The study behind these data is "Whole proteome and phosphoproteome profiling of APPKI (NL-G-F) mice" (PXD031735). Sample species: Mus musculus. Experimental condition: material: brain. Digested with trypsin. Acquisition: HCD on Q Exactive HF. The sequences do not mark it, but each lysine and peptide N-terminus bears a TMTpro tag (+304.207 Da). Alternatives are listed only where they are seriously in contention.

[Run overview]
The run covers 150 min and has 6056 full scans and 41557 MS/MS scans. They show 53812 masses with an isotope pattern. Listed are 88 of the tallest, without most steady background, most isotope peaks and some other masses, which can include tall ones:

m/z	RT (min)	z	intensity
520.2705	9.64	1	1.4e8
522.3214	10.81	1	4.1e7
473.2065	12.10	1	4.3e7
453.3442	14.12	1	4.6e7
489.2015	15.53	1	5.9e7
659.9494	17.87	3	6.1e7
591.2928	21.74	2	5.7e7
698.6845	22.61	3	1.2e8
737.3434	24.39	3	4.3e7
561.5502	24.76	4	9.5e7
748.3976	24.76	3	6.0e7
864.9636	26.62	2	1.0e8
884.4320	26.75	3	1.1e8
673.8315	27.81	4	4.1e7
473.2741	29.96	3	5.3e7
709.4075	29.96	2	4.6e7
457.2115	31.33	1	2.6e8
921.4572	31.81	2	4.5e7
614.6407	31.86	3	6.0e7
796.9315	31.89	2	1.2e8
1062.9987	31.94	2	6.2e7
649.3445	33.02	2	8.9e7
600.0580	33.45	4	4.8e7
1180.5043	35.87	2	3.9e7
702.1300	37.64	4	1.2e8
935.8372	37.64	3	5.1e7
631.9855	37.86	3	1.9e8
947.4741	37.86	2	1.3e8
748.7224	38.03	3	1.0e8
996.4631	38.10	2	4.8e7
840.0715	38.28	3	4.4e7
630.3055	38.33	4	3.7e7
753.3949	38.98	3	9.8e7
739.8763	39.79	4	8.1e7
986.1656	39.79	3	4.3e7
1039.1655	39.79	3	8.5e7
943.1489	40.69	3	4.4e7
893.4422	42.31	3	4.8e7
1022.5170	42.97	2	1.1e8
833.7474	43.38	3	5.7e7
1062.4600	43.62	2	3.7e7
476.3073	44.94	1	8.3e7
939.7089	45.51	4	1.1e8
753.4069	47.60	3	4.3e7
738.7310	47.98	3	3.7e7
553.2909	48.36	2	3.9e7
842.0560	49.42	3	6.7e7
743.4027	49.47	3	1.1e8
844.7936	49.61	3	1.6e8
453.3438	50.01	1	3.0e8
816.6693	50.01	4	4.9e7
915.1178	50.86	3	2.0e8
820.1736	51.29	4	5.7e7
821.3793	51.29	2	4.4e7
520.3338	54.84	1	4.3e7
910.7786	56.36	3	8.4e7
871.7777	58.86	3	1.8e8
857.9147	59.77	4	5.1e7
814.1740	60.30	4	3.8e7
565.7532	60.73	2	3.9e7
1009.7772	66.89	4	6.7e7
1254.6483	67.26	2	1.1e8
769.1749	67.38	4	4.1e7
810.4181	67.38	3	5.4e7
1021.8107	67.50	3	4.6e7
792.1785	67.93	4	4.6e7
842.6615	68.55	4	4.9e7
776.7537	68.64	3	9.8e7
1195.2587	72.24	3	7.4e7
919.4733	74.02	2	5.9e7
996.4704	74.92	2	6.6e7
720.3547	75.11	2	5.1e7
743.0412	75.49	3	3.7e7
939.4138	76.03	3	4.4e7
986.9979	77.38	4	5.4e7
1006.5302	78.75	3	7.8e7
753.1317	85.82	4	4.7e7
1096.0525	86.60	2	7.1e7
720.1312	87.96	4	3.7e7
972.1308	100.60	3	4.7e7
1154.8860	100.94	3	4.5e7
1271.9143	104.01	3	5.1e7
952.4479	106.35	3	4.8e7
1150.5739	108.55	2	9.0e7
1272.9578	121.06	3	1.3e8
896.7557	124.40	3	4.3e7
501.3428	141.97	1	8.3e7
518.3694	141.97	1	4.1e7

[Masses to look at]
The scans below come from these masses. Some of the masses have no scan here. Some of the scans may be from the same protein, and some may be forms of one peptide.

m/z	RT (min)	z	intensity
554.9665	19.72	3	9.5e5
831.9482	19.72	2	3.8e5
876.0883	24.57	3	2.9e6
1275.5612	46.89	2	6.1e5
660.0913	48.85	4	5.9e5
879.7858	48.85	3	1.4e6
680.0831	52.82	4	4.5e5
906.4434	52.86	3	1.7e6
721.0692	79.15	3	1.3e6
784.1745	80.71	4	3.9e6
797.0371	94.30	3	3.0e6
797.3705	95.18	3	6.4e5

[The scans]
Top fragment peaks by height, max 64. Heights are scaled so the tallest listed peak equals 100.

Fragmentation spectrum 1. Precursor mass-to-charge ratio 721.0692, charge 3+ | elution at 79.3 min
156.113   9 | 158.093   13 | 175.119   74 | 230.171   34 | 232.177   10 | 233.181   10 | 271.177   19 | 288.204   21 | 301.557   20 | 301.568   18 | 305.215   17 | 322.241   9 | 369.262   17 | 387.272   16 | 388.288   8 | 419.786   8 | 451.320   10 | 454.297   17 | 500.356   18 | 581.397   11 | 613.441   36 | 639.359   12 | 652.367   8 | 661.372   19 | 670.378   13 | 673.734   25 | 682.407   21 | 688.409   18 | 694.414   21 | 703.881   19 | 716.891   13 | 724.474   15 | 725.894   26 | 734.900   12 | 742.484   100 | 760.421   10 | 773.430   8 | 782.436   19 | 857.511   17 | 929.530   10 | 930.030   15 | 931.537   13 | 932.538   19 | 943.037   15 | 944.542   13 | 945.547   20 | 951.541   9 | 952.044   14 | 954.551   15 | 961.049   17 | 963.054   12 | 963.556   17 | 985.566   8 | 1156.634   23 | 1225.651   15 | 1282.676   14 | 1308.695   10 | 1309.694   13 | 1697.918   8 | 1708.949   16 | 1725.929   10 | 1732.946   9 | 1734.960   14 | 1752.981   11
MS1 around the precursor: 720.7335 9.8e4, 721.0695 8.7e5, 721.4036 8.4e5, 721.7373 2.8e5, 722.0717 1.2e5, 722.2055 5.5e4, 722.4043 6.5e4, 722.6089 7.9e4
Putative peptide: KTS[+79.9663]GNQDEILVIR
Confidence: 0.99
Source protein: Isoform 4 of Dynamin-1 (Dnm1, P39053-4) (or a close relative)
Fragment ions: 158.09 = y1-NH3 | 175.12 = y1 | 271.18 = y2-NH3 | 288.20 = y2 | 305.22 = intact tag | 369.26 = b1++ | 387.27 = y3 | 419.79 = b2++ | 454.30 = b3-H3PO4++ | 500.36 = y4 | 613.44 = y5 | 661.37 = b7-H3PO4++ | 688.41 = precursor-H3PO4+++ | 724.47 = y6-H2O | 725.89 = b8-H3PO4++ | 742.48 = y6 | 782.44 = b9-H3PO4++ | 857.51 = y7 | 985.57 = y8 | 1156.63 = y10 | 1225.65 = y11-H3PO4

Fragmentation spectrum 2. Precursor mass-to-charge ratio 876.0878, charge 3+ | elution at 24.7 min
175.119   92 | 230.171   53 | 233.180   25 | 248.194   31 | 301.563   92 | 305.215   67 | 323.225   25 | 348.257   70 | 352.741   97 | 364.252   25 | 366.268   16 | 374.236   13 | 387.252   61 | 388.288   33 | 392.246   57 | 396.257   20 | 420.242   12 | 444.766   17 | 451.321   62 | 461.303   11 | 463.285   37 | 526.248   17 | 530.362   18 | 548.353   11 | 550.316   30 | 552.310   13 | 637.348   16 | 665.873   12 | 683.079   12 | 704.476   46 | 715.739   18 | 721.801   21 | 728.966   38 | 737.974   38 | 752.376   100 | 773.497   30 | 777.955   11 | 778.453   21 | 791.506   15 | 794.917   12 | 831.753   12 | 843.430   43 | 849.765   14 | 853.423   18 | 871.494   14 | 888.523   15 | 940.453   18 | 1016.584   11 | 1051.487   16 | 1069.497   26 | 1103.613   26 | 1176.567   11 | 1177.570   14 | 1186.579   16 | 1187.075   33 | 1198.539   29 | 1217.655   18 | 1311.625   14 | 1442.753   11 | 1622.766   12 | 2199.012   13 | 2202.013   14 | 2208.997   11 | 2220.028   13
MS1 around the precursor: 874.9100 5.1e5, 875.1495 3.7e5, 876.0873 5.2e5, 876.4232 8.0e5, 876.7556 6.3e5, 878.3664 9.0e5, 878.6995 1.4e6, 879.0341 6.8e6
Putative peptide: SASSDTSEELNSQDS[+79.9663]PKR
Confidence: 0.99
Source protein: Na(+)/H(+) exchange regulatory cofactor NHE-RF1 (Nherf1, P70441)
Fragment ions: 175.12 = y1 | 305.22 = intact tag | 352.74 = y3++ | 364.25 = a1 | 387.25 = y4-H3PO4++ | 392.25 = b1 | 444.77 = y5-H3PO4++ | 463.29 = b2 | 530.36 = int(PK) | 550.32 = b3 | 552.31 = y7-H3PO4++ | 637.35 = b4 | 665.87 = y9-H3PO4++ | 704.48 = y3 | 752.38 = b5 | 773.50 = y4-H3PO4 | 794.92 = y11-H3PO4++ | 843.43 = precursor-H3PO4+++ | 853.42 = b6 | 888.52 = y5-H3PO4 | 940.45 = b7 | 1016.58 = y6-H3PO4 | 1051.49 = b8-H2O | 1069.50 = b8 | 1103.61 = y7-H3PO4 | 1198.54 = b9 | 1217.66 = y8-H3PO4 | 1311.63 = b10

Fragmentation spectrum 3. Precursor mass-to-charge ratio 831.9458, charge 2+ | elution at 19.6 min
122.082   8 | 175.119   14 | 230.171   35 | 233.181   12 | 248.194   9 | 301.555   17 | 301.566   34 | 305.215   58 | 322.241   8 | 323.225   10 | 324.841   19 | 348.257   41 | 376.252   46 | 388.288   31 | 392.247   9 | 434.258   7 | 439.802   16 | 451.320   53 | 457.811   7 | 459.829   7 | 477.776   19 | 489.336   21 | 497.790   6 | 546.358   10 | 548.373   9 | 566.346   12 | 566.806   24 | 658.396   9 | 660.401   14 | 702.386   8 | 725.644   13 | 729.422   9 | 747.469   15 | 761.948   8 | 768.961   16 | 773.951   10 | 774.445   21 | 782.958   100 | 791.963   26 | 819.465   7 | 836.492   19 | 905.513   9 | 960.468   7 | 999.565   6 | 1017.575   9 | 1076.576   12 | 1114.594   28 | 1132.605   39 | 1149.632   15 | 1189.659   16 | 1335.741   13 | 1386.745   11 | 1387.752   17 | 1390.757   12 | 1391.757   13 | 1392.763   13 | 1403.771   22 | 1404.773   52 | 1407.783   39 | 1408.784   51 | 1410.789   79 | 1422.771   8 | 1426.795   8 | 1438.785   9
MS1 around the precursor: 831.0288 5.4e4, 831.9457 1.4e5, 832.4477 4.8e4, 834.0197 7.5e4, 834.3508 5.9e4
Putative peptide: ALGNS[+79.9663]NRDK
Confidence: 0.99
Source protein: Serine/threonine-protein kinase MRCK beta (Cdc42bpb, Q7TT50)
Fragment ions: 305.22 = intact tag | 348.26 = a1 | 376.25 = b1 | 451.32 = y1 | 489.34 = b2 | 546.36 = b3 | 566.35 = y2 | 660.40 = b4 | 729.42 = b5-H3PO4 | 782.96 = precursor-H3PO4++ | 819.47 = y4-NH3 | 836.49 = y4 | 905.51 = y5-H3PO4 | 999.57 = b7-H3PO4 | 1076.58 = y7-H3PO4 | 1114.59 = b8-H3PO4 | 1189.66 = y8-H3PO4

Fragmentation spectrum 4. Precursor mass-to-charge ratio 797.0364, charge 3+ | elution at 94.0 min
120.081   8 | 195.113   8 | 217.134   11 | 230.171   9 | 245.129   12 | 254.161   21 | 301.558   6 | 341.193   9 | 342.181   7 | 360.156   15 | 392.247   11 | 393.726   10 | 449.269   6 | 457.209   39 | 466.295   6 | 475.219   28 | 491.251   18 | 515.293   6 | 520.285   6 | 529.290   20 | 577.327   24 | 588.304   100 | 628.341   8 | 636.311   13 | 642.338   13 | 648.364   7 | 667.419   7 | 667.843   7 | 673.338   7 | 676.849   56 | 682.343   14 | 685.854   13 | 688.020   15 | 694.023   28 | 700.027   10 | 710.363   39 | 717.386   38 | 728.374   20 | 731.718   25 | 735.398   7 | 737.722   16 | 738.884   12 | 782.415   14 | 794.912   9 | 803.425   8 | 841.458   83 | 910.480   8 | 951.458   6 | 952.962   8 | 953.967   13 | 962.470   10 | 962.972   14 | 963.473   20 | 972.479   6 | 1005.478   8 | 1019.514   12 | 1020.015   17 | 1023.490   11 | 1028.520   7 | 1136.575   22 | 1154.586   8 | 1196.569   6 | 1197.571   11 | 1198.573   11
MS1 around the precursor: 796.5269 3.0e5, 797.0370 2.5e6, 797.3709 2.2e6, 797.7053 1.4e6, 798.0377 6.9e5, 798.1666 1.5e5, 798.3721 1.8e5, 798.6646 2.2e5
Putative peptide: SGQAS[+79.9663]PSRPES[+79.9663]PRPPFDL
Confidence: 0.80
Lower-ranked matches: SGQASPS[+79.9663]RPES[+79.9663]PRPPFDL - 0.20
Positional isomers that this scan does not fully resolve.
Source protein: Isoform 4 of Dynamin-1 (Dnm1, P39053-4) (or a close relative)
Fragment ions, taking the likeliest candidate: 120.08 = F immonium | 341.19 = int(PSR) | 342.18 = int(PPF) | 360.16 = int(PFD) | 392.25 = b1 | 449.27 = b2 | 457.21 = int(PPFD) | 491.25 = y4 | 529.29 = b8-H3PO4++ | 577.33 = b3 | 588.30 = y5 | 642.34 = b10-H3PO4++ | 648.36 = b4 | 710.36 = int(PRPPFD) | 717.39 = b5-H3PO4 | 738.88 = y13-H3PO4++ | 841.46 = y7 | 910.48 = y8-H3PO4 | 1136.58 = y10-H3PO4

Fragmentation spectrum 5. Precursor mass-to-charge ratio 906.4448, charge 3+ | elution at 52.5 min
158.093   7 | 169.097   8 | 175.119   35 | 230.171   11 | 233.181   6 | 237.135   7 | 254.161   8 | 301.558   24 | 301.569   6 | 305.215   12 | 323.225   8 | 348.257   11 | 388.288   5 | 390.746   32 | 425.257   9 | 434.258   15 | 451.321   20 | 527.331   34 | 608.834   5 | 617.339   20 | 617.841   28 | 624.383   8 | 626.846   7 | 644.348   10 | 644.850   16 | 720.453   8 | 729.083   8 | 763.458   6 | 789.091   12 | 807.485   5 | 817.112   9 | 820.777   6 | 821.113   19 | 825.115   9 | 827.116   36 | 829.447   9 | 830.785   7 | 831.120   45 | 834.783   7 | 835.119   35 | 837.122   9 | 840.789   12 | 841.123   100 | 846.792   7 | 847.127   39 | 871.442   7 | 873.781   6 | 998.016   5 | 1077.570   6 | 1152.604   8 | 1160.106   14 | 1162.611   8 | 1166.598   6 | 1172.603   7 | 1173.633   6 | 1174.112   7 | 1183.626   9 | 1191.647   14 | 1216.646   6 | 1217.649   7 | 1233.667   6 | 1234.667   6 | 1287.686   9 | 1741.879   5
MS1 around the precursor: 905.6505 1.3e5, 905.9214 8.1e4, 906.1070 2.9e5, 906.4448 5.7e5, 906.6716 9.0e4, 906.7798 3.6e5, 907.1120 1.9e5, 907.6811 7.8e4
Putative peptide: ES[+79.9663]SREALVEPASES[+79.9663]PRPALAR via the M+1 peak
Confidence: 0.40
Lower-ranked matches: ESS[+79.9663]REALVEPASES[+79.9663]PRPALAR via the M+1 peak - 0.40; something unlisted - 0.20
Positional isomers that this scan does not fully resolve.
Source protein: Na(+)/H(+) exchange regulatory cofactor NHE-RF1 (Nherf1, P70441), if the peptide is right
Fragment ions, taking the likeliest candidate: 158.09 = y1-NH3 | 175.12 = y1 | 305.22 = intact tag | 390.75 = y7++ | 425.26 = y8-H3PO4++ | 434.26 = b1 | 527.33 = y5 | 617.34 = y12-H3PO4++ | 617.84 = y12-H3PO4++ iso1 | 644.35 = b9-H3PO4++ | 644.85 = b9-H3PO4++ iso1 | 763.46 = y7-NH3 | 1233.67 = y12-H3PO4 | 1234.67 = y12-H3PO4 iso1 | 1287.69 = b9-H3PO4

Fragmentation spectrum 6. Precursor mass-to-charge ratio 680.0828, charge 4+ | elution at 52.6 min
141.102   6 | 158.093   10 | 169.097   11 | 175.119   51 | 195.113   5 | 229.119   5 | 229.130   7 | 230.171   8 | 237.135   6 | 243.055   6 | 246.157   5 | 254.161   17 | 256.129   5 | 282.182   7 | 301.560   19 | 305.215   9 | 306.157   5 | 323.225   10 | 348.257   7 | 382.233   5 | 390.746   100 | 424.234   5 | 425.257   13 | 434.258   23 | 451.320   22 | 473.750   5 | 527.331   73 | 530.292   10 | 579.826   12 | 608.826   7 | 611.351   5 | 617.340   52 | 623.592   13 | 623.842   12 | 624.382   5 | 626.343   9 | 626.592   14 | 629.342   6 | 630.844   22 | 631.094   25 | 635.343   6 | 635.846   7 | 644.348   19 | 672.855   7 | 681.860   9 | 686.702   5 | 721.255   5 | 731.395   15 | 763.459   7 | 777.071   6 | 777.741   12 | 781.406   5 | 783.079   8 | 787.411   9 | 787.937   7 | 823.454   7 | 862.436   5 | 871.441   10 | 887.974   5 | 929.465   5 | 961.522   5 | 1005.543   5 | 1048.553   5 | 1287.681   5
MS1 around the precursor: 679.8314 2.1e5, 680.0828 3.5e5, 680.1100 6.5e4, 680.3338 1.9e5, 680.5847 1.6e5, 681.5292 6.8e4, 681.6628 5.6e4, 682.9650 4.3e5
Putative peptide: ES[+79.9663]SREALVEPASES[+79.9663]PRPALAR via the M+1 peak
Confidence: 0.50
Lower-ranked matches: ESS[+79.9663]REALVEPASES[+79.9663]PRPALAR via the M+1 peak - 0.40
Positional isomers that this scan does not fully resolve.
Source protein: Na(+)/H(+) exchange regulatory cofactor NHE-RF1 (Nherf1, P70441)
Fragment ions, taking the likeliest candidate: 141.10 = int(PA-CO) | 158.09 = y1-NH3 | 169.10 = int(PA) | 175.12 = y1 | 229.12 = int(VE) | 229.13 = y2-NH3 | 246.16 = y2 | 254.16 = int(PR) | 256.13 = int(PAS) | 282.18 = int(PAL) | 305.22 = intact tag | 382.23 = y7-NH3++ | 390.75 = y7++ | 425.26 = y8-H3PO4++ | 434.26 = b1 | 473.75 = b6-H3PO4++ | 527.33 = y5 | 530.29 = b7-H3PO4++ | 579.83 = b8-H3PO4++ | 617.34 = y12-H3PO4++ | 644.35 = b9-H3PO4++ | 681.86 = y13-H3PO4++ | 731.40 = y14-H3PO4++ | 763.46 = y7-NH3 | 787.94 = y15-H3PO4++ | 823.45 = y16-H3PO4++ | 887.97 = y17-H3PO4++ | 929.47 = y8-H2O | 1287.68 = b9-H3PO4

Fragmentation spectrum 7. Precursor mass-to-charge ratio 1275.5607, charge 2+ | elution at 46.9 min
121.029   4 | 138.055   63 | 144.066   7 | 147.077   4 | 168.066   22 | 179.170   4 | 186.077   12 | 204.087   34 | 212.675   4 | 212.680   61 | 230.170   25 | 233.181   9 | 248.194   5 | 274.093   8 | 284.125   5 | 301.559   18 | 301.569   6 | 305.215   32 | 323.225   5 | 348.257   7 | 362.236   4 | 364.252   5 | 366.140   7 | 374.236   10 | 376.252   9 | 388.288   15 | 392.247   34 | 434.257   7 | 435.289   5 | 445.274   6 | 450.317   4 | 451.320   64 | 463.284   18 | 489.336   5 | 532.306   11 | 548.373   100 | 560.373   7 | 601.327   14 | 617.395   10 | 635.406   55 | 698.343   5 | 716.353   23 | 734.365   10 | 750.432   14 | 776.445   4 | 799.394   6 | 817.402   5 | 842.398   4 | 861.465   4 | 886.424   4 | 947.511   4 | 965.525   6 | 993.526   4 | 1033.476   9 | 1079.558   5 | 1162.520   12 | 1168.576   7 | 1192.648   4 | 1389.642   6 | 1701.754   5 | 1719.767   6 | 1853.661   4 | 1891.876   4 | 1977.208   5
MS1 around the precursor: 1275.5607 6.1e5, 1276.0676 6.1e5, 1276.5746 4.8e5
Putative peptide: SAS[+79.9663]SDT[+79.9663]SEELNSQDSPK
Confidence: 0.35
Lower-ranked matches: SAS[+79.9663]SDTS[+79.9663]EELNSQDSPK - 0.30; SASS[+79.9663]DTS[+79.9663]EELNSQDSPK - 0.15; SASS[+79.9663]DT[+79.9663]SEELNSQDSPK - 0.15
Positional isomers that this scan does not fully resolve.
Source protein: Na(+)/H(+) exchange regulatory cofactor NHE-RF1 (Nherf1, P70441)
Fragment ions, taking the likeliest candidate: 305.22 = intact tag | 364.25 = a1 | 392.25 = b1 | 435.29 = a2 | 445.27 = b2-H2O | 451.32 = y1 | 463.28 = b2 | 532.31 = b3-H3PO4 | 548.37 = y2 | 617.40 = y3-H2O | 635.41 = y3 | 734.37 = b5-H3PO4 | 750.43 = y4 | 861.47 = y5-NH3 | 947.51 = y6-H2O | 965.53 = y6 | 1079.56 = y7 | 1192.65 = y8 | 1701.75 = y12-NH3

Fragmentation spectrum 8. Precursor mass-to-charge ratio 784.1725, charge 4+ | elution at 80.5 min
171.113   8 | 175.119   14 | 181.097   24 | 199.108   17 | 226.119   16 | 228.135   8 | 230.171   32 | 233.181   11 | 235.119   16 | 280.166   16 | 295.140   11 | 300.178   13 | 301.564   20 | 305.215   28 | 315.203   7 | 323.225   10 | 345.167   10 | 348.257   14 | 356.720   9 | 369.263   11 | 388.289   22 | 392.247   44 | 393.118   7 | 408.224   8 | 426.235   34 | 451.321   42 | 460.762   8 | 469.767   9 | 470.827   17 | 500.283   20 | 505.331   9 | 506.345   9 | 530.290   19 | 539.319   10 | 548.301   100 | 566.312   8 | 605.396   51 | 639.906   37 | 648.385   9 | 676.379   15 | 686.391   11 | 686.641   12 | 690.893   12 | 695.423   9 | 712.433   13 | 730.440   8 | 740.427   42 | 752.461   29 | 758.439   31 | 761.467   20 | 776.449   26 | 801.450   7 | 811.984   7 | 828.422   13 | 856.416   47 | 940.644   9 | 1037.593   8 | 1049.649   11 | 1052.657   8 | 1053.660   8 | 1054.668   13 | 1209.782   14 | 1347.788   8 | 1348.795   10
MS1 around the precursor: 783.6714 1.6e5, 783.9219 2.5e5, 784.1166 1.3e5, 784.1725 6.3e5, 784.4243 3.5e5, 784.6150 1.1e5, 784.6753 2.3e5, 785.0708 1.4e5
Putative peptide: SSS[+79.9663]PLPTVQLHPQS[+79.9663]PTAGKK via the M+1 peak
Confidence: 0.65
Lower-ranked matches: SSSPLPT[+79.9663]VQLHPQS[+79.9663]PTAGKK via the M+1 peak - 0.15; SS[+79.9663]SPLPTVQLHPQS[+79.9663]PTAGKK via the M+1 peak - 0.05
Positional isomers that this scan does not fully resolve.
Source protein: Protocadherin 7 (Pcdh7, A0A0A6YY83)
Fragment ions, taking the likeliest candidate: 305.22 = intact tag | 392.25 = b1 | 393.12 = int(PQS[+79.9663]) | 426.24 = int(PTVQ) | 451.32 = y1 | 470.83 = y3++ | 506.35 = y4++ | 539.32 = int(PTVQL) | 548.30 = b3-H3PO4 | 605.40 = y6++ | 639.91 = y7-H3PO4++ | 676.38 = int(PTVQLH) | 752.46 = y9-H3PO4++ | 758.44 = b5-H3PO4 | 801.45 = y9++ | 828.42 = a5 | 856.42 = b5 | 940.64 = y3 | 1209.78 = y6

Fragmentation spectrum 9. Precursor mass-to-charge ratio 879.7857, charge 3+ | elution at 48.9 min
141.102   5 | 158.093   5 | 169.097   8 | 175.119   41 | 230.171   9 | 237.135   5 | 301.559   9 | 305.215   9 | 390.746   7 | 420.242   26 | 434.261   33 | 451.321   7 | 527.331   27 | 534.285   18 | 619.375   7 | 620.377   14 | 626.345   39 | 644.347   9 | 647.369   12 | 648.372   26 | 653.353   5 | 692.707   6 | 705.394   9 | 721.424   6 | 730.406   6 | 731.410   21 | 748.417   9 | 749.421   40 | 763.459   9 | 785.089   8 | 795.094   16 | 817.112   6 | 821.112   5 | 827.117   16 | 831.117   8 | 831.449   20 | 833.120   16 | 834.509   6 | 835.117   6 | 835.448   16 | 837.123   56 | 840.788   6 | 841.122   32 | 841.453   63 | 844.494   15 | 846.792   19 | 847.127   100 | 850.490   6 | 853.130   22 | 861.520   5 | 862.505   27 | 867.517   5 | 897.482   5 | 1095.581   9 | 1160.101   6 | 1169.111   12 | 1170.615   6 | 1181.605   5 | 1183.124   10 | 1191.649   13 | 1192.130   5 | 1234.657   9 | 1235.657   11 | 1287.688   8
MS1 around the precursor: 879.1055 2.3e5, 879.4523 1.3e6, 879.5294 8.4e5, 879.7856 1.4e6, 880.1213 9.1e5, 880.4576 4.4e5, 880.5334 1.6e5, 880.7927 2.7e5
Putative peptide: ESS[+79.9663]REALVEPASESPRPALAR via the M+1 peak
Confidence: 0.45
Lower-ranked matches: ES[+79.9663]SREALVEPASESPRPALAR via the M+1 peak - 0.45
Positional isomers that this scan does not fully resolve.
Source protein: Na(+)/H(+) exchange regulatory cofactor NHE-RF1 (Nherf1, P70441)
Fragment ions, taking the likeliest candidate: 158.09 = y1-NH3 | 175.12 = y1 | 305.22 = intact tag | 390.75 = y7++ | 434.26 = b1 | 527.33 = y5 | 626.35 = y12++ | 644.35 = b9-H3PO4++ | 763.46 = y7-NH3 | 846.79 = precursor-H3PO4+++ | 847.13 = precursor-H3PO4+++ iso1 | 850.49 = y8-NH3 | 867.52 = y8 | 1234.66 = y12-NH3 | 1235.66 = y12-NH3 iso1 | 1287.69 = b9-H3PO4

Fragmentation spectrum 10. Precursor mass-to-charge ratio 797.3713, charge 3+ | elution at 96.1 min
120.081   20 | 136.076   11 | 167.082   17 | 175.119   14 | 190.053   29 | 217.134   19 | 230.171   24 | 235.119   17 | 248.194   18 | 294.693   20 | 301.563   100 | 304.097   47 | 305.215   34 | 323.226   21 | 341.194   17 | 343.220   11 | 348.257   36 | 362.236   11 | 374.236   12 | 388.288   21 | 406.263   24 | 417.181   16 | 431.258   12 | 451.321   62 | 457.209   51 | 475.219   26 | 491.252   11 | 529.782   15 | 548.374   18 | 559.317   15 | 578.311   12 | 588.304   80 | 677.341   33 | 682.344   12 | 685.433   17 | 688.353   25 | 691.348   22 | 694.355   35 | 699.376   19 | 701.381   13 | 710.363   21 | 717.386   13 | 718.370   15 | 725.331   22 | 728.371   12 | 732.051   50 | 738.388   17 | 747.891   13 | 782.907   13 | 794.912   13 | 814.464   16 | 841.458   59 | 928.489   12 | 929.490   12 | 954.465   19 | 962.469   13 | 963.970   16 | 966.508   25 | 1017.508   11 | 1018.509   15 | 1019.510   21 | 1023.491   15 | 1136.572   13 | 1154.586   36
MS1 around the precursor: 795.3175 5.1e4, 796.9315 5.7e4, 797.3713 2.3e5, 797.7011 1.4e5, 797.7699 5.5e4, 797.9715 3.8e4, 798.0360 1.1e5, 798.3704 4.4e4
Putative peptide: S[+79.9663]GQAS[+79.9663]PSRPESPRPPFDL via the M+1 peak
Confidence: 0.70
Lower-ranked matches: S[+79.9663]GQASPS[+79.9663]RPESPRPPFDL via the M+1 peak - 0.20
Positional isomers that this scan does not fully resolve.
Source protein: Isoform 4 of Dynamin-1 (Dnm1, P39053-4) (or a close relative)
Fragment ions, taking the likeliest candidate: 120.08 = F immonium | 305.22 = intact tag | 431.26 = b2-H3PO4 | 491.25 = y4 | 559.32 = b3-H3PO4 | 588.30 = y5 | 747.89 = y13++ | 841.46 = y7 | 928.49 = y8 | 929.49 = y8 iso1 | 1136.57 = y10-H2O | 1154.59 = y10

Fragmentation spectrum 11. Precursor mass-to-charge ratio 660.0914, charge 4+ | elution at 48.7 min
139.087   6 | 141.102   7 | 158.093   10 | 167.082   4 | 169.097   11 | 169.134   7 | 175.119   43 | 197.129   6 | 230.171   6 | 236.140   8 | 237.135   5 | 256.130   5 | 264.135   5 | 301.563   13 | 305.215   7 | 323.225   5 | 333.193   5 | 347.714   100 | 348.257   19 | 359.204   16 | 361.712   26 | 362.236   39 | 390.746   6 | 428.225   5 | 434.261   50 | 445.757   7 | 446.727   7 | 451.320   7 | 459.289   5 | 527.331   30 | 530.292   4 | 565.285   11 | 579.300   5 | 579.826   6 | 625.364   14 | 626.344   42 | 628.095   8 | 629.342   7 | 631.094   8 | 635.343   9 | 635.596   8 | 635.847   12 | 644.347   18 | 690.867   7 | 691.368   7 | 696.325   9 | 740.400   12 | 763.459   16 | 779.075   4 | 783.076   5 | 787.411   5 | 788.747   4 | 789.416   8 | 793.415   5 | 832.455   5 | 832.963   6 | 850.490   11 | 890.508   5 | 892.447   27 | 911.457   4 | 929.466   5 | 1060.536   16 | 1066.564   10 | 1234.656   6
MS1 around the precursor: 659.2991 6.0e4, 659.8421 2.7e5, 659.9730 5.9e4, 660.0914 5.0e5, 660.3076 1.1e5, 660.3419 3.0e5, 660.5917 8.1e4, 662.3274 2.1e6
Putative peptide: ESS[+79.9663]REALVEPASESPRPALAR via the M+1 peak
Confidence: 0.50
Lower-ranked matches: ES[+79.9663]SREALVEPASESPRPALAR via the M+1 peak - 0.35
Positional isomers that this scan does not fully resolve.
Source protein: Na(+)/H(+) exchange regulatory cofactor NHE-RF1 (Nherf1, P70441)
Fragment ions, taking the likeliest candidate: 158.09 = y1-NH3 | 175.12 = y1 | 256.13 = int(PAS) | 305.22 = intact tag | 390.75 = y7++ | 434.26 = b1 | 527.33 = y5 | 530.29 = b7-H3PO4++ | 579.83 = b8-H3PO4++ | 626.34 = y12++ | 635.34 = precursor-H3PO4++++ | 635.60 = precursor-H3PO4++++ iso1 | 635.85 = precursor-H3PO4++++ iso2 | 644.35 = b9-H3PO4++ | 690.87 = y13++ | 691.37 = y13++ iso1 | 740.40 = y14++ | 763.46 = y7-NH3 | 832.46 = y16++ | 832.96 = y16++ iso1 | 850.49 = y8-NH3 | 1066.56 = y10-NH3 | 1234.66 = y12-NH3

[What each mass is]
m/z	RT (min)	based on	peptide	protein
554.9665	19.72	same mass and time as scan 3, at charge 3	ALGNS[+79.9663]NRDK	Cdc42bpb
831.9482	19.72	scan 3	ALGNS[+79.9663]NRDK	Cdc42bpb
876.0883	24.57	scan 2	SASSDTSEELNSQDS[+79.9663]PKR	Nherf1
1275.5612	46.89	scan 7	SAS[+79.9663]SDT[+79.9663]SEELNSQDSPK (site uncertain)	Nherf1
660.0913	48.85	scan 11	ESS[+79.9663]REALVEPASESPRPALAR via the M+1 peak (site uncertain)	Nherf1
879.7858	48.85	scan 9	ESS[+79.9663]REALVEPASESPRPALAR via the M+1 peak (site uncertain)	Nherf1
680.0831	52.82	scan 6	ES[+79.9663]SREALVEPASES[+79.9663]PRPALAR via the M+1 peak (site uncertain)	Nherf1
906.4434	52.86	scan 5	ES[+79.9663]SREALVEPASES[+79.9663]PRPALAR via the M+1 peak (only a guess)	Nherf1, if the peptide is right
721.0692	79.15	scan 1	KTS[+79.9663]GNQDEILVIR	Dnm1 (or a close relative)
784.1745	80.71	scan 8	SSS[+79.9663]PLPTVQLHPQS[+79.9663]PTAGKK via the M+1 peak (site uncertain)	Pcdh7
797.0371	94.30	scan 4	SGQAS[+79.9663]PSRPES[+79.9663]PRPPFDL (site uncertain)	Dnm1 (or a close relative)
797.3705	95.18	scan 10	S[+79.9663]GQAS[+79.9663]PSRPESPRPPFDL via the M+1 peak (site uncertain)	Dnm1 (or a close relative)

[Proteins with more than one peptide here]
- Scans 1, 4 and 10: 2 peptides of Isoform 4 of Dynamin-1 (Dnm1, P39053-4). These scans cover residues 510-522 and 847-864 of its 864 residues. Each could also come from a close relative.
- Scans 2, 6, 7, 9 and 11: 3 peptides of Na(+)/H(+) exchange regulatory cofactor NHE-RF1 (Nherf1, P70441). These scans cover residues 262-300 of its 355 residues. Scan 5 may belong here too.